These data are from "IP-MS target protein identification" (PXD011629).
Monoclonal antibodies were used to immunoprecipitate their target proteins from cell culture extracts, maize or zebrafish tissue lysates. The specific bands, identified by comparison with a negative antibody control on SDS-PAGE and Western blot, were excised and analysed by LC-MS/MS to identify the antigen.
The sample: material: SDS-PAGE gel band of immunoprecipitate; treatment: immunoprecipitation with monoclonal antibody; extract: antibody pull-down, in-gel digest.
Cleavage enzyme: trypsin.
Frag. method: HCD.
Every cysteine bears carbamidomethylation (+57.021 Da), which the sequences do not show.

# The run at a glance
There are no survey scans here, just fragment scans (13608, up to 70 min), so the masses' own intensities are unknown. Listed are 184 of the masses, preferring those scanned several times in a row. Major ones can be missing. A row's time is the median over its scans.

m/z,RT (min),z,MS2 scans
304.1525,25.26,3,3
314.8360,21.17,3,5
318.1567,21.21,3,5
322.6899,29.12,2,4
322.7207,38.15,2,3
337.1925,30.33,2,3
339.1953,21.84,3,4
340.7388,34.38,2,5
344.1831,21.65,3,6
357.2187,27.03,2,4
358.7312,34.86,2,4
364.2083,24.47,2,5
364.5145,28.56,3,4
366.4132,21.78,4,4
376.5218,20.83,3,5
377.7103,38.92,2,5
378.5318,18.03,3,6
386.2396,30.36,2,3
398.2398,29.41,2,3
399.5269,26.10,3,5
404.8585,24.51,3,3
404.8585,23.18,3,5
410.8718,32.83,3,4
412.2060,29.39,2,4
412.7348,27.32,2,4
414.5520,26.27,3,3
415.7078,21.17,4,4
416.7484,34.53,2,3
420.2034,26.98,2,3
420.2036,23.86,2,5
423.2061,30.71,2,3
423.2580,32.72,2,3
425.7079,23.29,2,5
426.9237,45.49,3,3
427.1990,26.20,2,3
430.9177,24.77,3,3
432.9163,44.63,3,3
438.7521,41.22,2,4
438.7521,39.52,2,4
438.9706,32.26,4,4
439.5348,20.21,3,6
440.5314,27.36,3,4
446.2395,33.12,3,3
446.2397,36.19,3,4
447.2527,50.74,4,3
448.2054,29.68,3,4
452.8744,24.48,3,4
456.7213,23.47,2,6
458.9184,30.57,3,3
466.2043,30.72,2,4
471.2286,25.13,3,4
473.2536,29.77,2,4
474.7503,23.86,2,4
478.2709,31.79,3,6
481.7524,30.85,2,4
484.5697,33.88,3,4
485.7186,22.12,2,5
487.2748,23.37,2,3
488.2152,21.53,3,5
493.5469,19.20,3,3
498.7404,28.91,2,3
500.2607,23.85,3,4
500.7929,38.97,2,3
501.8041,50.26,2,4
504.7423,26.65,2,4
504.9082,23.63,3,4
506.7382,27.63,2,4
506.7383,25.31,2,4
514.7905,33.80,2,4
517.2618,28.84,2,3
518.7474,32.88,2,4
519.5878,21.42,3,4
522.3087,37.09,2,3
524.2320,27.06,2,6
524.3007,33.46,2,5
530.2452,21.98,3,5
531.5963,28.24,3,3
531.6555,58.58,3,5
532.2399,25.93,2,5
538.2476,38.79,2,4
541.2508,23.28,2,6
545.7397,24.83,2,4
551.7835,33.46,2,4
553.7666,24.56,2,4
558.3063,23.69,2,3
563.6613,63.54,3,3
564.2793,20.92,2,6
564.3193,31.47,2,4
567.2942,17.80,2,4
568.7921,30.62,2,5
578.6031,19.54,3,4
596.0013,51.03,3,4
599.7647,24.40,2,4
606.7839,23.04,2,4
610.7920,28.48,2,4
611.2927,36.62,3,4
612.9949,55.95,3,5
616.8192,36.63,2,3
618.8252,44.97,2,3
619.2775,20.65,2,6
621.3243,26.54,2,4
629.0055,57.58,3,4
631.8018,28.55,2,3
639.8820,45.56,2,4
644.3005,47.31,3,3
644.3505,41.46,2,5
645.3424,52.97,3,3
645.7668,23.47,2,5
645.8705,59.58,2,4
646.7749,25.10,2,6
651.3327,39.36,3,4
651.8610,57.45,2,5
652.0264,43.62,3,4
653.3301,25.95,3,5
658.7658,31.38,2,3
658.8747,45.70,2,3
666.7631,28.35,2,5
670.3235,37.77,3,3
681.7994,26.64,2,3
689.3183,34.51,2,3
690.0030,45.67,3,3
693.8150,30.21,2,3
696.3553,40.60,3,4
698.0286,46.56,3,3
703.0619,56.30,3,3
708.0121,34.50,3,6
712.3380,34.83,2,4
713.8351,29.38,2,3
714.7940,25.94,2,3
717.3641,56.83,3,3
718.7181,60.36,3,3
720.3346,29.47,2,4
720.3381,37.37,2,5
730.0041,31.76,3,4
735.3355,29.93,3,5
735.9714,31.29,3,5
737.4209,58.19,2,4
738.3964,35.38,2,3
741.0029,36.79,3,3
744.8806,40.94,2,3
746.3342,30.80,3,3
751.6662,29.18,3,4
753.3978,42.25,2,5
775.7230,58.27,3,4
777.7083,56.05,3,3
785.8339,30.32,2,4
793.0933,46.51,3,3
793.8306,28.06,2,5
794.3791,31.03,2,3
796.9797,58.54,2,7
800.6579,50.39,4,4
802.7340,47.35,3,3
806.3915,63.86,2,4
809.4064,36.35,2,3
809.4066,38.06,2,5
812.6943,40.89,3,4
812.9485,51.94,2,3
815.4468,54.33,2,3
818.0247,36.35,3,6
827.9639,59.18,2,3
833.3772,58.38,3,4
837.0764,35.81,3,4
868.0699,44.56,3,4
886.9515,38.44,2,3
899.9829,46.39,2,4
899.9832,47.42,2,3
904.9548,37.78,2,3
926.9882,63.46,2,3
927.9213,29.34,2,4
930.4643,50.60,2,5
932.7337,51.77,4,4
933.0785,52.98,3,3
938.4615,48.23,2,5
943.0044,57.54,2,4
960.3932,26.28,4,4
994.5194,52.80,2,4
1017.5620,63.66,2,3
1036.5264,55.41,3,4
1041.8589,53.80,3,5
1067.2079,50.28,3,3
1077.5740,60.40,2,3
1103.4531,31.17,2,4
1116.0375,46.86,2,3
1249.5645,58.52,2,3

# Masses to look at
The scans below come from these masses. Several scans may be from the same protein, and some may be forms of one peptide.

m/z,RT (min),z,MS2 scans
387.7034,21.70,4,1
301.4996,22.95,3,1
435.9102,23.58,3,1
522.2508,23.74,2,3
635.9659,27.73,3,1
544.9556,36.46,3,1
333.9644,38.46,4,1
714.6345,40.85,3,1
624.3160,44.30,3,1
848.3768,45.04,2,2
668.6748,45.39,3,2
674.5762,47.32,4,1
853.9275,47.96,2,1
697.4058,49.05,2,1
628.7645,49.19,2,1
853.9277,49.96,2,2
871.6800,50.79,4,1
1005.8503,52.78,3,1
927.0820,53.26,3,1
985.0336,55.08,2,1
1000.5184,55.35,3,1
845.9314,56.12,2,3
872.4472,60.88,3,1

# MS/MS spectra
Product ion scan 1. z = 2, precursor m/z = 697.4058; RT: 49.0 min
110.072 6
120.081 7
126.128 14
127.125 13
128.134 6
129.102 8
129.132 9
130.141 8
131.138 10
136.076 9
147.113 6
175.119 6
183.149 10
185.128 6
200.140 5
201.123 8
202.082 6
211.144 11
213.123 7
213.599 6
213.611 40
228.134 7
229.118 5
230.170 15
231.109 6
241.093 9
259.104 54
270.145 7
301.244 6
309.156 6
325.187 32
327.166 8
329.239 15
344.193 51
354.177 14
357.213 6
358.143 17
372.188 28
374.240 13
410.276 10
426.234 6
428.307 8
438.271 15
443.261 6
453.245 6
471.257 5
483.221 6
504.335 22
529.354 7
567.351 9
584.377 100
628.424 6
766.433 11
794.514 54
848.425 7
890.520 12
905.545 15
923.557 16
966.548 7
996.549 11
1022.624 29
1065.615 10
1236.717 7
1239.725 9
Leading candidate: SGGGIVEPIPLNIK
Confidence: 99%
Protein: G patch domain-containing protein 11 (GPATCH11, Q8N954, Homo sapiens)
Fragment ions:
110.072 6 unknown
120.081 7 unknown
126.128 14 unknown
127.125 13 unknown
128.134 6 unknown
129.102 8 y1-H2O+
129.132 9 unknown
130.141 8 unknown
131.138 10 unknown
136.076 9 unknown
147.113 6 y1+
175.119 6 unknown
183.149 10 internal PI-CO
185.128 6 unknown
200.140 5 internal LN-CO
201.123 8 internal VE-CO
202.082 6 b3+
211.144 11 internal PI
213.123 7 unknown
213.599 6 unknown
213.611 40 unknown
228.134 7 internal LN
229.118 5 internal VE
230.170 15 unknown
231.109 6 a4+
241.093 9 b4-H2O+
259.104 54 b4+
270.145 7 unknown
301.244 6 unknown
309.156 6 unknown
325.187 32 internal PLN
327.166 8 unknown
329.239 15 unknown
344.193 51 a5+
354.177 14 b5-H2O+
357.213 6 y3-NH3+
358.143 17 unknown
372.188 28 b5+
374.240 13 y3+
410.276 10 unknown
426.234 6 unknown
428.307 8 unknown
438.271 15 internal IPLN
443.261 6 a6+
453.245 6 b6-H2O+
471.257 5 b6+
483.221 6 unknown
504.335 22 unknown
529.354 7 unknown
567.351 9 y5-NH3+
584.377 100 y5+
628.424 6 unknown
766.433 11 unknown
794.514 54 y7+
848.425 7 unknown
890.520 12 unknown
905.545 15 y8-H2O+
923.557 16 y8+
966.548 7 unknown
996.549 11 unknown
1022.624 29 y9+
1065.615 10 unknown
1236.717 7 unknown
1239.725 9 unknown

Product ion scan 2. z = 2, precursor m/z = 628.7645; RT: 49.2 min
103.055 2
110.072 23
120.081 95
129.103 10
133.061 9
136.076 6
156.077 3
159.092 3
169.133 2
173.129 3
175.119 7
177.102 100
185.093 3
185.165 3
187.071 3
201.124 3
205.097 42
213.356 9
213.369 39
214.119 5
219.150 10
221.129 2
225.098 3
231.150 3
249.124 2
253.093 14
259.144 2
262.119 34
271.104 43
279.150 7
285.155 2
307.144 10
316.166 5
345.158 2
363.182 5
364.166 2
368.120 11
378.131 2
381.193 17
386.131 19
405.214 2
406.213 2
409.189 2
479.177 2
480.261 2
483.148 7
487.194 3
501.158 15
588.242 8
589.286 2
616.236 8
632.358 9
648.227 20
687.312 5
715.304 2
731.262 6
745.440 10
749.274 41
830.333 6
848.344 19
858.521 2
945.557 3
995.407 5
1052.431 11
Leading candidate: none found

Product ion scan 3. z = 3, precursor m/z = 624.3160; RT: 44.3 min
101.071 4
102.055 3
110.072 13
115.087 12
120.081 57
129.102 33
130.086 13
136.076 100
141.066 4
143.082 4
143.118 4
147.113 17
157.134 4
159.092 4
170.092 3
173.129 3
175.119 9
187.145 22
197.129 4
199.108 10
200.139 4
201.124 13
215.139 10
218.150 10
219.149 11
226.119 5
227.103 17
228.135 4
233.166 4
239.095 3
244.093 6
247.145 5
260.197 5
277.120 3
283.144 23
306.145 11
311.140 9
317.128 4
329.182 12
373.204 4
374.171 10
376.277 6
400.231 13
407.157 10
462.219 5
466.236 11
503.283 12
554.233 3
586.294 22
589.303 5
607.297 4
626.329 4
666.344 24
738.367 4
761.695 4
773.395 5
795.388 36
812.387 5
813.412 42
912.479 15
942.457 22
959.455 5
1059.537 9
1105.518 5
Leading candidate: ADKRDPEFVFYDQLK
Confidence: 99%
Protein: BOS complex subunit NCLN (NCLN, Q969V3, Homo sapiens)
Fragment ions:
101.071 4 imm. Q
102.055 3 imm. E
110.072 13 unknown
115.087 12 unknown
120.081 57 imm. F
129.102 33 y1-H2O+
130.086 13 y1-NH3+
136.076 100 imm. Y
141.066 4 unknown
143.082 4 unknown
143.118 4 unknown
147.113 17 y1+
157.134 4 unknown
159.092 4 unknown
170.092 3 unknown
173.129 3 unknown
175.119 9 unknown
187.145 22 unknown
197.129 4 unknown
199.108 10 internal PE-CO
200.139 4 unknown
201.124 13 unknown
215.139 10 unknown
218.150 10 unknown
219.149 11 internal FV-CO
226.119 5 unknown
227.103 17 internal PE
228.135 4 unknown
233.166 4 unknown
239.095 3 unknown
244.093 6 internal DQ
247.145 5 internal FV
260.197 5 y2+
277.120 3 internal EF
283.144 23 internal FY-CO
306.145 11 unknown
311.140 9 internal FY
317.128 4 unknown
329.182 12 unknown
373.204 4 unknown
374.171 10 internal PEF
376.277 6 unknown
400.231 13 internal DKR
407.157 10 internal YDQ
462.219 5 unknown
466.236 11 unknown
503.283 12 y4+
554.233 3 unknown
586.294 22 b5+
589.303 5 unknown
607.297 4 unknown
626.329 4 unknown
666.344 24 y5+
738.367 4 unknown
761.695 4 unknown
773.395 5 unknown
795.388 36 unknown
812.387 5 b7+
813.412 42 y6+
912.479 15 y7+
942.457 22 unknown
959.455 5 b8+
1059.537 9 y8+
1105.518 5 unknown

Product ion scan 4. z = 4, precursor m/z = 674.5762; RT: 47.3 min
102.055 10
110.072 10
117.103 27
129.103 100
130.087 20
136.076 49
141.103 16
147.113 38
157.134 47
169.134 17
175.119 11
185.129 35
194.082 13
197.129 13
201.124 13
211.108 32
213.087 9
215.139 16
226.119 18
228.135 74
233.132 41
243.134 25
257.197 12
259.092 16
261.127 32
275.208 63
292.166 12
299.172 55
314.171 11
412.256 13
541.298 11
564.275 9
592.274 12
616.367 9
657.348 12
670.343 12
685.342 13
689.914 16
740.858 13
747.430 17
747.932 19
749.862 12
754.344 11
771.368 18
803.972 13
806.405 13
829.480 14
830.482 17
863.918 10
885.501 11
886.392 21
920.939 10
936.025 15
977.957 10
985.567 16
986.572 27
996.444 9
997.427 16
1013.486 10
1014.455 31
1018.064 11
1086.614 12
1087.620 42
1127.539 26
Leading candidate: IENGERLAM(ox)PQNCPPTLYSLM(ox)TK
Confidence: 60%
Other candidates: other, 40%
Protein: Focal adhesion kinase 1 (ptk2aa, Q7T2V4, Danio rerio), if the peptide is right
Fragment ions:
102.055 10 imm. E
110.072 10 unknown
117.103 27 unknown
129.103 100 y1-H2O+
130.087 20 y1-NH3+
136.076 49 imm. Y
141.103 16 unknown
147.113 38 y1+
157.134 47 unknown
169.134 17 unknown
175.119 11 unknown
185.129 35 unknown
194.082 13 unknown
197.129 13 unknown
201.124 13 unknown
211.108 32 unknown
213.087 9 unknown
215.139 16 a2+
226.119 18 unknown
228.135 74 unknown
233.132 41 unknown
243.134 25 b2+
257.197 12 unknown
259.092 16 unknown
261.127 32 unknown
275.208 63 unknown
292.166 12 unknown
299.172 55 unknown
314.171 11 unknown
412.256 13 unknown
541.298 11 unknown
564.275 9 b10++
592.274 12 unknown
616.367 9 unknown
657.348 12 unknown
670.343 12 unknown
685.342 13 b12++
689.914 16 unknown
740.858 13 unknown
747.430 17 unknown
747.932 19 unknown
749.862 12 unknown
754.344 11 unknown
771.368 18 unknown
803.972 13 unknown
806.405 13 unknown
829.480 14 unknown
830.482 17 unknown
863.918 10 unknown
885.501 11 unknown
886.392 21 unknown
920.939 10 unknown
936.025 15 unknown
977.957 10 unknown
985.567 16 unknown
986.572 27 unknown
996.444 9 unknown
997.427 16 unknown
1013.486 10 b9-NH3+
1014.455 31 unknown
1018.064 11 unknown
1086.614 12 unknown
1087.620 42 unknown
1127.539 26 b10+

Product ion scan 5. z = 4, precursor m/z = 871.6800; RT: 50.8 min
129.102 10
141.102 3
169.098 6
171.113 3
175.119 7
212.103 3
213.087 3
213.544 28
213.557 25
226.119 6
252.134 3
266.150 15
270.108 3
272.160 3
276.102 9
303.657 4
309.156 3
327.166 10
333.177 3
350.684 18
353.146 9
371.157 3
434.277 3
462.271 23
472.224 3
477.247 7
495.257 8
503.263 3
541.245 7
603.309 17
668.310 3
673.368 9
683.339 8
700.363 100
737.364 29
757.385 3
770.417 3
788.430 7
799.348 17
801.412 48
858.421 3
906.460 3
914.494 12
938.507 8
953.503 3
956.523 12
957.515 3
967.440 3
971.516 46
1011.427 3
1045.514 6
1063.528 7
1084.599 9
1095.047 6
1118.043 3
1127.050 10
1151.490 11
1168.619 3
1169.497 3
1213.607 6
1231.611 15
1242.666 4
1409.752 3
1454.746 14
Leading candidate: GAM(ox)PPAPVPAGTPAPPGPATM(ox)MPDGTLGLTPPTTER
Confidence: 45%
Other candidates: GAM(ox)PPAPVPAGTPAPPGPATMM(ox)PDGTLGLTPPTTER, 45%
The fragments leave the site open.
Protein: Non-POU domain-containing octamer-binding protein (NONO, Q15233, Homo sapiens)
Fragment ions under the best match:
129.102 10 unknown
141.102 3 internal PA-CO
169.098 6 internal PA
171.113 3 internal LG
175.119 7 y1+
212.103 3 b3-CH4SO+
213.087 3 internal PD
213.544 28 unknown
213.557 25 unknown
226.119 6 internal PAG
252.134 3 internal PPG
266.150 15 internal PPA
270.108 3 internal PDG
272.160 3 internal GTL
276.102 9 b3+
303.657 4 unknown
309.156 3 b4-CH4SO+
327.166 10 internal PAGT
333.177 3 unknown
350.684 18 y6++
353.146 9 unknown
371.157 3 internal PDGT
434.277 3 unknown
462.271 23 internal PPAPV
472.224 3 unknown
477.247 7 b6-CH4SO+
495.257 8 internal PAGTPA
503.263 3 unknown
541.245 7 b6+
603.309 17 y5+
668.310 3 unknown
673.368 9 b8-CH4SO+
683.339 8 y6-NH3+
700.363 100 y6+
737.364 29 b8+
757.385 3 unknown
770.417 3 b9-CH4SO+
788.430 7 unknown
799.348 17 unknown
801.412 48 y7+
858.421 3 unknown
906.460 3 unknown
914.494 12 y8+
938.507 8 unknown
953.503 3 y9-H2O+
956.523 12 unknown
957.515 3 unknown
967.440 3 unknown
971.516 46 y9+
1011.427 3 unknown
1045.514 6 b12-H2O+
1063.528 7 b12+
1084.599 9 y10+
1095.047 6 y22-CH4SO++
1118.043 3 y22-H2O++
1127.050 10 y22++
1151.490 11 unknown
1168.619 3 y11-NH3+
1169.497 3 unknown
1213.607 6 b14-H2O+
1231.611 15 b14+
1242.666 4 y12+
1409.752 3 unknown
1454.746 14 y14+

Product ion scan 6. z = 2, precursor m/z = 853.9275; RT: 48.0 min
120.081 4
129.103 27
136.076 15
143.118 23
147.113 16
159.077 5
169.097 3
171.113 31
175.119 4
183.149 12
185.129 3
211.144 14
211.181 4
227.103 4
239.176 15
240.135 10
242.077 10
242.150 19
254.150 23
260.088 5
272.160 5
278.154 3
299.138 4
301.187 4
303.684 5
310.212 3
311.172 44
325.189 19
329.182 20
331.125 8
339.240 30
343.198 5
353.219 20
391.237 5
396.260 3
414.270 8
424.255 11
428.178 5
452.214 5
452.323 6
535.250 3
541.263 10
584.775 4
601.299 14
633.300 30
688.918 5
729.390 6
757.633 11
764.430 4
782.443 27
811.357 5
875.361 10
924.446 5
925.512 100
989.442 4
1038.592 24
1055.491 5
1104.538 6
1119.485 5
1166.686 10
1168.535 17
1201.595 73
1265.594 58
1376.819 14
Leading candidate: AVASLPPEQM(ox)FELMK
Confidence: 99%
Protein: Cleavage stimulation factor subunit 2 (CSTF2, P33240, Homo sapiens) (or a close relative)
Fragment ions:
120.081 4 imm. F
129.103 27 y1-H2O+
136.076 15 unknown
143.118 23 a2+
147.113 16 y1+
159.077 5 unknown
169.097 3 unknown
171.113 31 b2+
175.119 4 unknown
183.149 12 unknown
185.129 3 unknown
211.144 14 unknown
211.181 4 unknown
227.103 4 unknown
239.176 15 unknown
240.135 10 unknown
242.077 10 unknown
242.150 19 b3+
254.150 23 internal ASL-H2O
260.088 5 unknown
272.160 5 internal ASL
278.154 3 y2+
299.138 4 unknown
301.187 4 a4+
303.684 5 unknown
310.212 3 unknown
311.172 44 b4-H2O+
325.189 19 unknown
329.182 20 b4+
331.125 8 unknown
339.240 30 unknown
343.198 5 unknown
353.219 20 unknown
391.237 5 y3+
396.260 3 unknown
414.270 8 unknown
424.255 11 b5-H2O+
428.178 5 unknown
452.214 5 internal PPEQ
452.323 6 unknown
535.250 3 unknown
541.263 10 unknown
584.775 4 y9++
601.299 14 y10-CH4SO++
633.300 30 y10++
688.918 5 unknown
729.390 6 unknown
757.633 11 unknown
764.430 4 unknown
782.443 27 unknown
811.357 5 unknown
875.361 10 unknown
924.446 5 unknown
925.512 100 unknown
989.442 4 unknown
1038.592 24 unknown
1055.491 5 unknown
1104.538 6 y9-CH4SO+
1119.485 5 unknown
1166.686 10 unknown
1168.535 17 y9+
1201.595 73 y10-CH4SO+
1265.594 58 y10+
1376.819 14 unknown

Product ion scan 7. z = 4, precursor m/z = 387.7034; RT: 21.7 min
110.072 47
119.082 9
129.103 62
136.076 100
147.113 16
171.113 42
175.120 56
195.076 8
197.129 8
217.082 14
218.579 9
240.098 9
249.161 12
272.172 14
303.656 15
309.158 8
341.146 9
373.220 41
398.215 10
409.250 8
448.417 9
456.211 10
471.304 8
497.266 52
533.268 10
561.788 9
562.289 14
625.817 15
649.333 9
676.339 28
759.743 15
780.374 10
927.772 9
Leading candidate: VPTQEPTHREPTR
Confidence: 99%
Protein: KN motif and ankyrin repeat domain-containing protein 2 (KANK2, Q63ZY3, Homo sapiens)
Fragment ions:
110.072 47 imm. H
119.082 9 unknown
129.103 62 unknown
136.076 100 unknown
147.113 16 unknown
171.113 42 unknown
175.120 56 y1+
195.076 8 unknown
197.129 8 b2+
217.082 14 unknown
218.579 9 unknown
240.098 9 unknown
249.161 12 unknown
272.172 14 unknown
303.656 15 unknown
309.158 8 unknown
341.146 9 unknown
373.220 41 y3+
398.215 10 y6++
409.250 8 unknown
448.417 9 unknown
456.211 10 internal PTQE
471.304 8 unknown
497.266 52 y8++
533.268 10 unknown
561.788 9 y9++
562.289 14 unknown
625.817 15 y10++
649.333 9 unknown
676.339 28 y11++
759.743 15 unknown
780.374 10 unknown
927.772 9 unknown

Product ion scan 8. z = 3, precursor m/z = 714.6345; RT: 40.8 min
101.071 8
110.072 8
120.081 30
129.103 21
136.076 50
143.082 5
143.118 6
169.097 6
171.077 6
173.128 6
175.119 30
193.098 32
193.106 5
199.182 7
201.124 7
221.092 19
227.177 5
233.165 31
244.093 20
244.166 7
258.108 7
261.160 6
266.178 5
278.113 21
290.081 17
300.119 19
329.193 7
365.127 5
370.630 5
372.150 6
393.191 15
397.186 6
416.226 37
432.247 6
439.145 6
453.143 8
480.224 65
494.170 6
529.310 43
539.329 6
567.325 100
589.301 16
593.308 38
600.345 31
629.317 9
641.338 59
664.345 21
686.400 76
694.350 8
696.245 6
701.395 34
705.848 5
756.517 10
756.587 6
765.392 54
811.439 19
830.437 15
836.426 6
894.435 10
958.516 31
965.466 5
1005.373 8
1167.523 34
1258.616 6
Leading candidate: GYGFCEYQDQETALSAM(ox)R
Confidence: 99%
Protein: Cleavage stimulation factor subunit 2 (CSTF2, P33240, Homo sapiens) (or a close relative)
Fragment ions:
101.071 8 imm. Q
110.072 8 unknown
120.081 30 imm. F
129.103 21 unknown
136.076 50 imm. Y
143.082 5 unknown
143.118 6 unknown
169.097 6 unknown
171.077 6 unknown
173.128 6 unknown
175.119 30 y1+
193.098 32 a2+
193.106 5 unknown
199.182 7 unknown
201.124 7 unknown
221.092 19 b2+
227.177 5 unknown
233.165 31 unknown
244.093 20 unknown
244.166 7 unknown
258.108 7 unknown
261.160 6 unknown
266.178 5 unknown
278.113 21 b3+
290.081 17 unknown
300.119 19 unknown
329.193 7 y3-CH4SO+
365.127 5 internal GFC
370.630 5 unknown
372.150 6 internal QDQ
393.191 15 y3+
397.186 6 unknown
416.226 37 y4-CH4SO+
432.247 6 unknown
439.145 6 unknown
453.143 8 internal CEY
480.224 65 y4+
494.170 6 internal GFCE
529.310 43 y5-CH4SO+
539.329 6 unknown
567.325 100 unknown
589.301 16 unknown
593.308 38 y5+
600.345 31 y6-CH4SO+
629.317 9 unknown
641.338 59 unknown
664.345 21 y6+
686.400 76 unknown
694.350 8 unknown
696.245 6 b6-H2O+
701.395 34 y7-CH4SO+
705.848 5 unknown
756.517 10 unknown
756.587 6 unknown
765.392 54 y7+
811.439 19 unknown
830.437 15 y8-CH4SO+
836.426 6 unknown
894.435 10 y8+
958.516 31 unknown
965.466 5 unknown
1005.373 8 b8+
1167.523 34 unknown
1258.616 6 unknown

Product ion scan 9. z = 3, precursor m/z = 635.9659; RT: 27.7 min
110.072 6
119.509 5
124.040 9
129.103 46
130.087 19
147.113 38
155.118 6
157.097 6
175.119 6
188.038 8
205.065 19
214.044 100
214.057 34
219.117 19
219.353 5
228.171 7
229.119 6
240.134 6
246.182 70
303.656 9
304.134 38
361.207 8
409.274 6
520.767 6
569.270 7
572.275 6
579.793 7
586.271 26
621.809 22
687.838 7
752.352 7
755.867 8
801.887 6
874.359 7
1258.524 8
Leading candidate: VGM(ox)VETN(deam)SQDRPVDDVK
Confidence: 95%
Protein: Peptidyl-prolyl cis-trans isomerase-like 1 (PPIL1, Q9Y3C6, Homo sapiens)
Fragment ions:
110.072 6 unknown
119.509 5 unknown
124.040 9 unknown
129.103 46 a2+
130.087 19 y1-NH3+
147.113 38 y1+
155.118 6 unknown
157.097 6 b2+
175.119 6 unknown
188.038 8 unknown
205.065 19 internal GM(ox)
214.044 100 unknown
214.057 34 unknown
219.117 19 unknown
219.353 5 unknown
228.171 7 y2-H2O+
229.119 6 internal VE
240.134 6 b3-CH4SO+
246.182 70 y2+
303.656 9 unknown
304.134 38 b3+
361.207 8 y3+
409.274 6 unknown
520.767 6 unknown
569.270 7 unknown
572.275 6 unknown
579.793 7 y10++
586.271 26 unknown
621.809 22 unknown
687.838 7 unknown
752.352 7 y13++
755.867 8 unknown
801.887 6 y14++
874.359 7 unknown
1258.524 8 unknown

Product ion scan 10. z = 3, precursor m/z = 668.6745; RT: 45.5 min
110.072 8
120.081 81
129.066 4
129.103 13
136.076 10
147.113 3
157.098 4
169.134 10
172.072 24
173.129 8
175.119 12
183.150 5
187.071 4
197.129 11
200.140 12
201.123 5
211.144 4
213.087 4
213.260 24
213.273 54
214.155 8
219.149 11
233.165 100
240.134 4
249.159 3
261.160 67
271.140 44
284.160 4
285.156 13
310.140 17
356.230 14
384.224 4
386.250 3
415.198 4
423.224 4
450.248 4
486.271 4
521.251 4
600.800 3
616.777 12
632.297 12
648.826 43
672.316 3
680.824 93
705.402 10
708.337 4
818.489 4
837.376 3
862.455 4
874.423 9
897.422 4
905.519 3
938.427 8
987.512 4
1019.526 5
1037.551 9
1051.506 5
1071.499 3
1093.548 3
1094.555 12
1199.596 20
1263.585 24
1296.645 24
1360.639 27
Leading candidate: LFVGNLPPDITEEEM(ox)RK
Confidence: 99%
Protein: Non-POU domain-containing octamer-binding protein (NONO, Q15233, Homo sapiens)
Fragment ions:
110.072 8 unknown
120.081 81 imm. F
129.066 4 unknown
129.103 13 y1-H2O+
136.076 10 unknown
147.113 3 y1+
157.098 4 internal VG
169.134 10 unknown
172.072 24 internal GN
173.129 8 unknown
175.119 12 unknown
183.150 5 internal LP-CO
187.071 4 unknown
197.129 11 unknown
200.140 12 unknown
201.123 5 unknown
211.144 4 internal LP
213.087 4 internal PD
213.260 24 unknown
213.273 54 unknown
214.155 8 unknown
219.149 11 unknown
233.165 100 a2+
240.134 4 unknown
249.159 3 unknown
261.160 67 b2+
271.140 44 internal VGN
284.160 4 unknown
285.156 13 internal GNL
310.140 17 internal PPD
356.230 14 unknown
384.224 4 internal VGNL
386.250 3 y3-CH4SO+
415.198 4 unknown
423.224 4 internal LPPD
450.248 4 y3+
486.271 4 unknown
521.251 4 unknown
600.800 3 unknown
616.777 12 unknown
632.297 12 y10++
648.826 43 y11-CH4SO++
672.316 3 y11-NH3++
680.824 93 y11++
705.402 10 unknown
708.337 4 y5+
818.489 4 unknown
837.376 3 y6+
862.455 4 unknown
874.423 9 y7-CH4SO+
897.422 4 unknown
905.519 3 unknown
938.427 8 y7+
987.512 4 y8-CH4SO+
1019.526 5 unknown
1037.551 9 unknown
1051.506 5 y8+
1071.499 3 unknown
1093.548 3 unknown
1094.555 12 unknown
1199.596 20 y10-CH4SO+
1263.585 24 y10+
1296.645 24 y11-CH4SO+
1360.639 27 y11+

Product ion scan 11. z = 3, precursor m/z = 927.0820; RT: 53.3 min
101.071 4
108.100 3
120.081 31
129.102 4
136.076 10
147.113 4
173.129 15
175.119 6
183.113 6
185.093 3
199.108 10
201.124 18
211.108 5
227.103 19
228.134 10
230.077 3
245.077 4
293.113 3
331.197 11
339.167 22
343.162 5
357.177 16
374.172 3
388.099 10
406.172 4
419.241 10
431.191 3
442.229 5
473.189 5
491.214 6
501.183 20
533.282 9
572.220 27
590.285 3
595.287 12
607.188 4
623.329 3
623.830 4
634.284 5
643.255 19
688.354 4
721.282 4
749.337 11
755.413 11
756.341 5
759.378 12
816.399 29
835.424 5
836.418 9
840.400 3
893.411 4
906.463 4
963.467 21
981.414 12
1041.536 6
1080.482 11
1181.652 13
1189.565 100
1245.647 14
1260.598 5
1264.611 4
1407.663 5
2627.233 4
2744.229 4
Leading candidate: EVQYNPTYETM(ox)FAPEFGPENPFR
Confidence: 99%
Protein: Pre-mRNA-processing factor 17 (CDC40, O60508, Homo sapiens)
Fragment ions:
101.071 4 imm. Q
108.100 3 unknown
120.081 31 imm. F
129.102 4 unknown
136.076 10 imm. Y
147.113 4 unknown
173.129 15 unknown
175.119 6 y1+
183.113 6 unknown
185.093 3 unknown
199.108 10 internal PT
201.124 18 a2+
211.108 5 b2-H2O+
227.103 19 internal PE
228.134 10 internal VQ
230.077 3 unknown
245.077 4 unknown
293.113 3 internal YE
331.197 11 unknown
339.167 22 b3-H2O+
343.162 5 unknown
357.177 16 b3+
374.172 3 internal PEF
388.099 10 unknown
406.172 4 internal QYN
419.241 10 y3+
431.191 3 internal PEFG
442.229 5 unknown
473.189 5 unknown
491.214 6 internal PTYE
501.183 20 unknown
533.282 9 y4+
572.220 27 unknown
590.285 3 unknown
595.287 12 y10++
607.188 4 unknown
623.329 3 unknown
623.830 4 unknown
634.284 5 b5+
643.255 19 unknown
688.354 4 unknown
721.282 4 unknown
749.337 11 unknown
755.413 11 unknown
756.341 5 unknown
759.378 12 y6+
816.399 29 y7+
835.424 5 unknown
836.418 9 unknown
840.400 3 unknown
893.411 4 unknown
906.463 4 unknown
963.467 21 y8+
981.414 12 unknown
1041.536 6 unknown
1080.482 11 unknown
1181.652 13 unknown
1189.565 100 y10+
1245.647 14 unknown
1260.598 5 y11+
1264.611 4 unknown
1407.663 5 y12+
2627.233 4 unknown
2744.229 4 unknown

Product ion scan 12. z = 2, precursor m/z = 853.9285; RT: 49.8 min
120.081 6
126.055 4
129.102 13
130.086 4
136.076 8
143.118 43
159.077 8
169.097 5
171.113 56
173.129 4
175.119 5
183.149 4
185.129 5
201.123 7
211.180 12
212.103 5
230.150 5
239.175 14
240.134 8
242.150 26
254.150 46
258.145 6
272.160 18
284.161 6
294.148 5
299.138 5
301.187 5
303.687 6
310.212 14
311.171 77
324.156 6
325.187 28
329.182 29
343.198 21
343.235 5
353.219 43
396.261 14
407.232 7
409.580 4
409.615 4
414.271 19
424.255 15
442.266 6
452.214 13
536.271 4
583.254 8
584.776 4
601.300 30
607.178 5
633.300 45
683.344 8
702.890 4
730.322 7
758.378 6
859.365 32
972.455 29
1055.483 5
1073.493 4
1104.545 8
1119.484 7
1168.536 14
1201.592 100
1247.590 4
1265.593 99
Same precursor as scan 6, but 2 min later. A modification may sit on another residue here, which would move the fragments between the two sites. The peaks in common include that scan's b2+, b3+, b4+, y9+, y9++, y10+ and y10++.
Leading candidate: AVASLPPEQMFELM(ox)K
Confidence: 99%
Protein: Cleavage stimulation factor subunit 2 (CSTF2, P33240, Homo sapiens) (or a close relative)
Fragment ions:
120.081 6 imm. F
126.055 4 unknown
129.102 13 y1-H2O+
130.086 4 y1-NH3+
136.076 8 unknown
143.118 43 a2+
159.077 8 internal AS
169.097 5 unknown
171.113 56 b2+
173.129 4 internal SL-CO
175.119 5 unknown
183.149 4 unknown
185.129 5 unknown
201.123 7 internal SL
211.180 12 unknown
212.103 5 unknown
230.150 5 y2-CH4SO+
239.175 14 unknown
240.134 8 internal VAS-H2O
242.150 26 b3+
254.150 46 internal ASL-H2O
258.145 6 internal VAS
272.160 18 internal ASL
284.161 6 unknown
294.148 5 y2+
299.138 5 unknown
301.187 5 a4+
303.687 6 unknown
310.212 14 unknown
311.171 77 b4-H2O+
324.156 6 internal PPE
325.187 28 unknown
329.182 29 b4+
343.198 21 unknown
343.235 5 y3-CH4SO+
353.219 43 unknown
396.261 14 unknown
407.232 7 y3+
409.580 4 unknown
409.615 4 unknown
414.271 19 a5+
424.255 15 b5-H2O+
442.266 6 b5+
452.214 13 internal PPEQ
536.271 4 y4+
583.254 8 internal PPEQM
584.776 4 y9++
601.300 30 y10-CH4SO++
607.178 5 unknown
633.300 45 y10++
683.344 8 y5+
702.890 4 unknown
730.322 7 internal PPEQMF
758.378 6 unknown
859.365 32 unknown
972.455 29 unknown
1055.483 5 unknown
1073.493 4 unknown
1104.545 8 y9-CH4SO+
1119.484 7 unknown
1168.536 14 y9+
1201.592 100 y10-CH4SO+
1247.590 4 y10-H2O+
1265.593 99 y10+

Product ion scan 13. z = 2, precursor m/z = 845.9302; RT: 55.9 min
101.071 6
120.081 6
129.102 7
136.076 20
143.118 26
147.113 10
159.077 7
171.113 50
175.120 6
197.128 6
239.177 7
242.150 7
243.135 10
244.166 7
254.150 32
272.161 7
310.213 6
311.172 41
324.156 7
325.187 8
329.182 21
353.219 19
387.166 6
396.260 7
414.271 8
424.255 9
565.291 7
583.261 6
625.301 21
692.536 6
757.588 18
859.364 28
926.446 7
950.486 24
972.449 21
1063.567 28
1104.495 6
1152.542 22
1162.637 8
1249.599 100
Against scan 6, the neutral mass is about 15.99 Da lighter. Recurring here: that scan's b2+, b3+, b4+ and y1+. Moved by the same mass, divided by the ion's charge: scan 6's y9+ to 1152.542, y10+ to 1249.599, y10++ to 625.301.
Leading candidate: AVASLPPEQMFELMK
Confidence: 99%
Protein: Cleavage stimulation factor subunit 2 (CSTF2, P33240, Homo sapiens) (or a close relative)
Fragment ions:
101.071 6 imm. Q
120.081 6 imm. F
129.102 7 y1-H2O+
136.076 20 unknown
143.118 26 a2+
147.113 10 y1+
159.077 7 internal AS
171.113 50 b2+
175.120 6 unknown
197.128 6 unknown
239.177 7 unknown
242.150 7 b3+
243.135 10 internal EL
244.166 7 unknown
254.150 32 internal ASL-H2O
272.161 7 internal ASL
310.213 6 unknown
311.172 41 b4-H2O+
324.156 7 internal PPE
325.187 8 unknown
329.182 21 b4+
353.219 19 unknown
387.166 6 unknown
396.260 7 unknown
414.271 8 unknown
424.255 9 b5-H2O+
565.291 7 unknown
583.261 6 unknown
625.301 21 y10++
692.536 6 unknown
757.588 18 unknown
859.364 28 unknown
926.446 7 y7+
950.486 24 unknown
972.449 21 unknown
1063.567 28 unknown
1104.495 6 unknown
1152.542 22 y9+
1162.637 8 unknown
1249.599 100 y10+

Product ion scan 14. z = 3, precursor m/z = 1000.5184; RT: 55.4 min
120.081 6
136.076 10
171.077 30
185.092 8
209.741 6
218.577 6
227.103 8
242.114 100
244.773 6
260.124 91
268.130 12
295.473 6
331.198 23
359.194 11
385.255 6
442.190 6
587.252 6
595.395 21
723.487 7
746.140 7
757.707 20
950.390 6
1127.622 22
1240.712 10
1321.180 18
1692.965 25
Leading candidate: TSAVPSTSTMSQEPELLISGMEKPLPLR
Confidence: 90%
Protein: Stimulator of interferon genes protein (STING1, Q86WV6, Homo sapiens)
Fragment ions:
120.081 6 unknown
136.076 10 unknown
171.077 30 b2-H2O+
185.092 8 internal PS
209.741 6 unknown
218.577 6 unknown
227.103 8 internal EP
242.114 100 b3-H2O+
244.773 6 unknown
260.124 91 b3+
268.130 12 unknown
295.473 6 unknown
331.198 23 a4+
359.194 11 b4+
385.255 6 y3+
442.190 6 internal SQEP
587.252 6 unknown
595.395 21 y5+
723.487 7 y6+
746.140 7 unknown
757.707 20 unknown
950.390 6 unknown
1127.622 22 y10+
1240.712 10 y11+
1321.180 18 y24++
1692.965 25 y15+

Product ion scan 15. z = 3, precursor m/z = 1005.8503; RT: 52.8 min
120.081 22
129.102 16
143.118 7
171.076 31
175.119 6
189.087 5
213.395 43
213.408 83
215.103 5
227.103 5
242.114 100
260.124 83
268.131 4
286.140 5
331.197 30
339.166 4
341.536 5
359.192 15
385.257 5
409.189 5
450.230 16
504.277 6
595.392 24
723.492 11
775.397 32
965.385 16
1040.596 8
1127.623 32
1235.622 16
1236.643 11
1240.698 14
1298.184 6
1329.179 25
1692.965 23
Relative to scan 14, this peptide measures about 16.00 Da heavier. Shared peaks include scan 14's b3+, b4+, y3+, y5+, y6+, y10+, y11+ and y15+. Moved by the same mass, divided by the ion's charge: scan 14's y24++ to 1329.179.
Leading candidate: TSAVPSTSTM(ox)SQEPELLISGMEKPLPLR
Confidence: 90%
Protein: Stimulator of interferon genes protein (STING1, Q86WV6, Homo sapiens)
Fragment ions:
120.081 22 unknown
129.102 16 unknown
143.118 7 unknown
171.076 31 b2-H2O+
175.119 6 y1+
189.087 5 b2+
213.395 43 unknown
213.408 83 unknown
215.103 5 unknown
227.103 5 internal EP
242.114 100 b3-H2O+
260.124 83 b3+
268.131 4 internal PST-H2O
286.140 5 internal PST
331.197 30 a4+
339.166 4 unknown
341.536 5 unknown
359.192 15 b4+
385.257 5 y3+
409.189 5 unknown
450.230 16 unknown
504.277 6 unknown
595.392 24 y5+
723.492 11 y6+
775.397 32 unknown
965.385 16 unknown
1040.596 8 y9+
1127.623 32 y10+
1235.622 16 unknown
1236.643 11 unknown
1240.698 14 y11+
1298.184 6 unknown
1329.179 25 y24++
1692.965 23 y15+

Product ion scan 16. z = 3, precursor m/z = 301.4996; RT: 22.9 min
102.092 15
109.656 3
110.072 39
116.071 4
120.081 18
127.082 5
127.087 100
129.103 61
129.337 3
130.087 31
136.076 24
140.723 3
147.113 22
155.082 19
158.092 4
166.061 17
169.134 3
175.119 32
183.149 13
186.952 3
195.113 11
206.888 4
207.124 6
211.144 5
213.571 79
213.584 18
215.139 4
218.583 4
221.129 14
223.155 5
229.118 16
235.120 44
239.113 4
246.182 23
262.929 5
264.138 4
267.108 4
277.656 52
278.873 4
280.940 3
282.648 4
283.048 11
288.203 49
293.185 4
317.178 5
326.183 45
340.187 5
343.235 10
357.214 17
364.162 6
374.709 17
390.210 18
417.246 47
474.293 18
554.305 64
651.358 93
Leading candidate: GPPPHELR
Confidence: 99%
Protein: Cleavage stimulation factor subunit 2 (CSTF2, P33240, Homo sapiens)
Fragment ions:
102.092 15 unknown
109.656 3 unknown
110.072 39 imm. H
116.071 4 unknown
120.081 18 unknown
127.082 5 unknown
127.087 100 a2+
129.103 61 unknown
129.337 3 unknown
130.087 31 unknown
136.076 24 unknown
140.723 3 unknown
147.113 22 unknown
155.082 19 b2+
158.092 4 y1-NH3+
166.061 17 unknown
169.134 3 unknown
175.119 32 y1+
183.149 13 unknown
186.952 3 unknown
195.113 11 internal PP
206.888 4 unknown
207.124 6 internal PH-CO
211.144 5 unknown
213.571 79 unknown
213.584 18 unknown
215.139 4 unknown
218.583 4 unknown
221.129 14 unknown
223.155 5 unknown
229.118 16 unknown
235.120 44 internal PH
239.113 4 internal HE-CO
246.182 23 unknown
262.929 5 unknown
264.138 4 unknown
267.108 4 internal HE
277.656 52 y4++
278.873 4 unknown
280.940 3 unknown
282.648 4 unknown
283.048 11 unknown
288.203 49 y2+
293.185 4 unknown
317.178 5 y5-H2O++
326.183 45 y5++
340.187 5 unknown
343.235 10 unknown
357.214 17 unknown
364.162 6 internal PHE
374.709 17 y6++
390.210 18 unknown
417.246 47 y3+
474.293 18 unknown
554.305 64 y4+
651.358 93 y5+

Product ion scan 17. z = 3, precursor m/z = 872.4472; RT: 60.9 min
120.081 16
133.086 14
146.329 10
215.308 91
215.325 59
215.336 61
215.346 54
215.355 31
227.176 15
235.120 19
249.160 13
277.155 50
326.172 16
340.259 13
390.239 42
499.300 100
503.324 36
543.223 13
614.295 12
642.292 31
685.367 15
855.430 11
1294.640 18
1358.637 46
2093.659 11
Leading candidate: LYILLPLDCGVPDNLSM(ox)ADPNIR
Confidence: 90%
Protein: Stimulator of interferon genes protein (STING1, Q86WV6, Homo sapiens)
Fragment ions:
120.081 16 unknown
133.086 14 unknown
146.329 10 unknown
215.308 91 unknown
215.325 59 unknown
215.336 61 unknown
215.346 54 unknown
215.355 31 unknown
227.176 15 unknown
235.120 19 unknown
249.160 13 a2+
277.155 50 b2+
326.172 16 internal PLD
340.259 13 internal ILL
390.239 42 b3+
499.300 100 y4+
503.324 36 b4+
543.223 13 internal PLDCG
614.295 12 unknown
642.292 31 internal PLDCGV
685.367 15 y6+
855.430 11 y8-CH4SO+
1294.640 18 y12-CH4SO+
1358.637 46 y12+
2093.659 11 unknown

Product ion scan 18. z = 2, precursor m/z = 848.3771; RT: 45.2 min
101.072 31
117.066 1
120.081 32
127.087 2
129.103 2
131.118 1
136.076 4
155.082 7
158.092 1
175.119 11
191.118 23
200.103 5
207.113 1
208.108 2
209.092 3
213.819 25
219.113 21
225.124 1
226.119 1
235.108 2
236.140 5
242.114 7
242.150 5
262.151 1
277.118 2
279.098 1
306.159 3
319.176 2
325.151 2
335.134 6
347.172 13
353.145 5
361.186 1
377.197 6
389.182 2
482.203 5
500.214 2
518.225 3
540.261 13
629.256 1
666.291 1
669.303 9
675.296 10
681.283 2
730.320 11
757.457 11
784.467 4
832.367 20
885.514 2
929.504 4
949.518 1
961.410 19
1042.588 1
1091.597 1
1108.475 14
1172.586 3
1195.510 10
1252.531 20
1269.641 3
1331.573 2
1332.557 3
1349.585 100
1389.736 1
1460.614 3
Leading candidate: FAQPGSFEYEYAMR
Confidence: 99%
Protein: Non-POU domain-containing octamer-binding protein (NONO, Q15233, Homo sapiens)
Fragment ions:
101.072 31 imm. Q
117.066 1 unknown
120.081 32 imm. F
127.087 2 internal PG-CO
129.103 2 unknown
131.118 1 unknown
136.076 4 imm. Y
155.082 7 internal PG
158.092 1 y1-NH3+
175.119 11 y1+
191.118 23 a2+
200.103 5 internal AQ
207.113 1 internal SF-CO
208.108 2 unknown
209.092 3 unknown
213.819 25 unknown
219.113 21 b2+
225.124 1 unknown
226.119 1 internal QP
235.108 2 internal SF
236.140 5 unknown
242.114 7 internal PGS
242.150 5 unknown
262.151 1 unknown
277.118 2 internal FE
279.098 1 unknown
306.159 3 y2+
319.176 2 a3+
325.151 2 unknown
335.134 6 unknown
347.172 13 b3+
353.145 5 unknown
361.186 1 unknown
377.197 6 y3+
389.182 2 internal PGSF
482.203 5 unknown
500.214 2 unknown
518.225 3 internal PGSFE
540.261 13 y4+
629.256 1 unknown
666.291 1 y11-H2O++
669.303 9 y5+
675.296 10 y11++
681.283 2 unknown
730.320 11 y12-H2O++
757.457 11 unknown
784.467 4 unknown
832.367 20 y6+
885.514 2 unknown
929.504 4 unknown
949.518 1 unknown
961.410 19 y7+
1042.588 1 unknown
1091.597 1 unknown
1108.475 14 y8+
1172.586 3 unknown
1195.510 10 y9+
1252.531 20 y10+
1269.641 3 unknown
1331.573 2 y11-H2O+
1332.557 3 y11-NH3+
1349.585 100 y11+
1389.736 1 unknown
1460.614 3 y12-NH3+

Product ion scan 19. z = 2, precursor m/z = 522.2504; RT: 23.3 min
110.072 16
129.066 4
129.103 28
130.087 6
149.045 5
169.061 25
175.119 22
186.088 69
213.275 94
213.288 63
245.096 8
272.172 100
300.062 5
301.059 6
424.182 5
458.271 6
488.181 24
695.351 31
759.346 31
Leading candidate: GQVPM(ox)QDPR
Confidence: 99%
Protein: Cleavage stimulation factor subunit 2 (CSTF2, P33240, Homo sapiens)
Fragment ions:
110.072 16 unknown
129.066 4 unknown
129.103 28 unknown
130.087 6 unknown
149.045 5 unknown
169.061 25 b2-NH3+
175.119 22 y1+
186.088 69 b2+
213.275 94 unknown
213.288 63 unknown
245.096 8 internal PM(ox)
272.172 100 y2+
300.062 5 unknown
301.059 6 unknown
424.182 5 unknown
458.271 6 unknown
488.181 24 internal PM(ox)QD
695.351 31 y6-CH4SO+
759.346 31 y6+

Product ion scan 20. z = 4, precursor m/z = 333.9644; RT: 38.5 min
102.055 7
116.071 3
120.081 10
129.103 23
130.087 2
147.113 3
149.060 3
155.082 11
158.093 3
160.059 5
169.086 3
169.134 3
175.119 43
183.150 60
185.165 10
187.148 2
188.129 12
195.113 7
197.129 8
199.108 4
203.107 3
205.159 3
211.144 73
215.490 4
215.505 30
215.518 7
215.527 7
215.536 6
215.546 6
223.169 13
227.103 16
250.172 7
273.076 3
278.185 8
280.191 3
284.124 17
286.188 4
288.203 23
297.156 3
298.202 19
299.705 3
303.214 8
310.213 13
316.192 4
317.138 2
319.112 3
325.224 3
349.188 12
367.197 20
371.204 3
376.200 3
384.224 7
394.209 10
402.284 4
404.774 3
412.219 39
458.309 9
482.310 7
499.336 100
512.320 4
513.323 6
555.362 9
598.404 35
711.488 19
Leading candidate: KGPELPLVPVKR
Confidence: 99%
Protein: U5 small nuclear ribonucleoprotein 40 kDa protein (SNRNP40, Q96DI7, Homo sapiens)
Fragment ions:
102.055 7 imm. E
116.071 3 unknown
120.081 10 unknown
129.103 23 unknown
130.087 2 unknown
147.113 3 unknown
149.060 3 unknown
155.082 11 unknown
158.093 3 y1-NH3+
160.059 5 unknown
169.086 3 unknown
169.134 3 unknown
175.119 43 y1+
183.150 60 unknown
185.165 10 unknown
187.148 2 unknown
188.129 12 unknown
195.113 7 unknown
197.129 8 unknown
199.108 4 unknown
203.107 3 unknown
205.159 3 unknown
211.144 73 unknown
215.490 4 unknown
215.505 30 unknown
215.518 7 unknown
215.527 7 unknown
215.536 6 unknown
215.546 6 unknown
223.169 13 unknown
227.103 16 unknown
250.172 7 y4++
273.076 3 unknown
278.185 8 unknown
280.191 3 unknown
284.124 17 internal GPE
286.188 4 y2-NH3+
288.203 23 unknown
297.156 3 unknown
298.202 19 unknown
299.705 3 y5++
303.214 8 y2+
310.213 13 internal PLV
316.192 4 unknown
317.138 2 unknown
319.112 3 unknown
325.224 3 internal PVK
349.188 12 unknown
367.197 20 unknown
371.204 3 unknown
376.200 3 unknown
384.224 7 a4+
394.209 10 b4-H2O+
402.284 4 y3+
404.774 3 y7++
412.219 39 b4+
458.309 9 unknown
482.310 7 y4-NH3+
499.336 100 y4+
512.320 4 unknown
513.323 6 unknown
555.362 9 unknown
598.404 35 y5+
711.488 19 y6+

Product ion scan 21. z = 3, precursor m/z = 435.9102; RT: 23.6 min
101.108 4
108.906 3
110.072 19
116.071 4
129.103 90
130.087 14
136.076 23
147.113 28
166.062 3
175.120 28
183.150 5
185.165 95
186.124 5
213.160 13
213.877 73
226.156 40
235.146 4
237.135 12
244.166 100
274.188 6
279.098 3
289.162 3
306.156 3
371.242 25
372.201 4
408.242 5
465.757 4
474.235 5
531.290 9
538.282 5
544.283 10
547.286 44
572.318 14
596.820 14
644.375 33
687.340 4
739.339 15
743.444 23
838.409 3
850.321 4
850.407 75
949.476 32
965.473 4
Leading candidate: LVYDRETGKPK
Confidence: 99%
Protein: Cleavage stimulation factor subunit 2 (CSTF2, P33240, Homo sapiens) (or a close relative)
Fragment ions:
101.108 4 imm. K
108.906 3 unknown
110.072 19 unknown
116.071 4 unknown
129.103 90 y1-H2O+
130.087 14 y1-NH3+
136.076 23 imm. Y
147.113 28 y1+
166.062 3 unknown
175.120 28 unknown
183.150 5 unknown
185.165 95 a2+
186.124 5 unknown
213.160 13 b2+
213.877 73 unknown
226.156 40 y2-H2O+
235.146 4 unknown
237.135 12 unknown
244.166 100 y2+
274.188 6 unknown
279.098 3 unknown
289.162 3 unknown
306.156 3 unknown
371.242 25 unknown
372.201 4 unknown
408.242 5 y7++
465.757 4 y8++
474.235 5 unknown
531.290 9 unknown
538.282 5 y9-H2O++
544.283 10 unknown
547.286 44 y9++
572.318 14 unknown
596.820 14 y10++
644.375 33 unknown
687.340 4 unknown
739.339 15 unknown
743.444 23 unknown
838.409 3 unknown
850.321 4 unknown
850.407 75 unknown
949.476 32 unknown
965.473 4 unknown

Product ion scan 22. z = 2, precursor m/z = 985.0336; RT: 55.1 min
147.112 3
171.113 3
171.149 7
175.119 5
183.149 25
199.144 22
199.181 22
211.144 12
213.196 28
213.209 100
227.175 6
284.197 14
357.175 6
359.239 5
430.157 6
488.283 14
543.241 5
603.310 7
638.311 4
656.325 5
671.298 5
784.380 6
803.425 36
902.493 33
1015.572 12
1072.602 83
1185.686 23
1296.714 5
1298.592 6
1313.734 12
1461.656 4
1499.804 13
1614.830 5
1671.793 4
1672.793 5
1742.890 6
Leading candidate: no confident match

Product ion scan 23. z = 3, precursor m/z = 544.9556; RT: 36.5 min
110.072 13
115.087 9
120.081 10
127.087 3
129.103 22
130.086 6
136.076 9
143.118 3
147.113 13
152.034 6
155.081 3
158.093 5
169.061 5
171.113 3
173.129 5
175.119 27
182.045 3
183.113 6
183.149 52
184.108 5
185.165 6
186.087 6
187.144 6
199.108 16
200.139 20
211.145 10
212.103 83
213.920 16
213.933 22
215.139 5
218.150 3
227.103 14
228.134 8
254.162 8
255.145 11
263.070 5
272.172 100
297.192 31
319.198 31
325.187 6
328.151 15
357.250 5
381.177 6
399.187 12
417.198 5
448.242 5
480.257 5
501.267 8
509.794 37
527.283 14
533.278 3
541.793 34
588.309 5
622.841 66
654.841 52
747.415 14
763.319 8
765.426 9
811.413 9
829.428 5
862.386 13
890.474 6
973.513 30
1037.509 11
Leading candidate: GGPLPEPRPLM(ox)AEPR
Confidence: 90%
Protein: Cleavage stimulation factor subunit 2 (CSTF2, P33240, Homo sapiens)
Fragment ions:
110.072 13 unknown
115.087 9 unknown
120.081 10 unknown
127.087 3 unknown
129.103 22 unknown
130.086 6 unknown
136.076 9 unknown
143.118 3 unknown
147.113 13 unknown
152.034 6 unknown
155.081 3 unknown
158.093 5 y1-NH3+
169.061 5 unknown
171.113 3 unknown
173.129 5 unknown
175.119 27 y1+
182.045 3 unknown
183.113 6 unknown
183.149 52 unknown
184.108 5 a3+
185.165 6 unknown
186.087 6 unknown
187.144 6 unknown
199.108 16 unknown
200.139 20 unknown
211.145 10 unknown
212.103 83 b3+
213.920 16 unknown
213.933 22 unknown
215.139 5 unknown
218.150 3 unknown
227.103 14 unknown
228.134 8 unknown
254.162 8 y2-H2O+
255.145 11 y2-NH3+
263.070 5 unknown
272.172 100 y2+
297.192 31 a4+
319.198 31 unknown
325.187 6 b4+
328.151 15 unknown
357.250 5 unknown
381.177 6 unknown
399.187 12 unknown
417.198 5 unknown
448.242 5 unknown
480.257 5 internal PEPR
501.267 8 unknown
509.794 37 y9-CH4SO++
527.283 14 unknown
533.278 3 b6-H2O+
541.793 34 y9++
588.309 5 unknown
622.841 66 y11-CH4SO++
654.841 52 y11++
747.415 14 unknown
763.319 8 unknown
765.426 9 y7-CH4SO+
811.413 9 y7-H2O+
829.428 5 y7+
862.386 13 unknown
890.474 6 unknown
973.513 30 unknown
1037.509 11 unknown

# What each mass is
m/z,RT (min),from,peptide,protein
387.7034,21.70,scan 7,VPTQEPTHREPTR,KANK2
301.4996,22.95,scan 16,GPPPHELR,CSTF2
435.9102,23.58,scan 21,LVYDRETGKPK,CSTF2 (or a close relative)
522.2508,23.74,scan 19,GQVPM(ox)QDPR,CSTF2
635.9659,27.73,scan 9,VGM(ox)VETN(deam)SQDRPVDDVK,PPIL1
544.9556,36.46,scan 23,GGPLPEPRPLM(ox)AEPR,CSTF2
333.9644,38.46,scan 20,KGPELPLVPVKR,SNRNP40
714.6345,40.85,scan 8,GYGFCEYQDQETALSAM(ox)R,CSTF2 (or a close relative)
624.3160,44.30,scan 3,ADKRDPEFVFYDQLK,NCLN
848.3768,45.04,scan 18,FAQPGSFEYEYAMR,NONO
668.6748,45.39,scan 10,LFVGNLPPDITEEEM(ox)RK,NONO
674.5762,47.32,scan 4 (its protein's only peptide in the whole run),IENGERLAM(ox)PQNCPPTLYSLM(ox)TK (uncertain),"ptk2aa, if the peptide is right (rests on one peptide)"
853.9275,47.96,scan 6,AVASLPPEQM(ox)FELMK,CSTF2 (or a close relative)
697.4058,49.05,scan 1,SGGGIVEPIPLNIK,GPATCH11
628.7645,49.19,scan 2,not assigned,-
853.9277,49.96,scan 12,AVASLPPEQMFELM(ox)K,CSTF2 (or a close relative)
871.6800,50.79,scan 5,GAM(ox)PPAPVPAGTPAPPGPATM(ox)MPDGTLGLTPPTTER (site uncertain),NONO
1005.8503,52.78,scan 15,TSAVPSTSTM(ox)SQEPELLISGMEKPLPLR,STING1
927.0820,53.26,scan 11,EVQYNPTYETM(ox)FAPEFGPENPFR,CDC40
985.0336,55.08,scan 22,not assigned,-
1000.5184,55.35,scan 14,TSAVPSTSTMSQEPELLISGMEKPLPLR,STING1
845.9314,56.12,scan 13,AVASLPPEQMFELMK,CSTF2 (or a close relative)
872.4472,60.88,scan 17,LYILLPLDCGVPDNLSM(ox)ADPNIR,STING1

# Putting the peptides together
- Scans 5, 10 and 18: 3 peptides of Non-POU domain-containing octamer-binding protein (NONO, Q15233, Homo sapiens). These scans cover residues 76-92, 257-270 and 399-434 of its 471 residues.
- Scans 6, 8, 12, 13, 16, 19, 21 and 23: 6 peptides of Cleavage stimulation factor subunit 2 (CSTF2, P33240, Homo sapiens). These scans cover residues 47-75, 131-145, 295-303 and 366-388 of its 577 residues. 3 of the peptides could also come from a close relative.
- Scans 14, 15 and 17: 2 peptides of Stimulator of interferon genes protein (STING1, Q86WV6, Homo sapiens). These scans cover residues 198-220 and 348-375 of its 379 residues.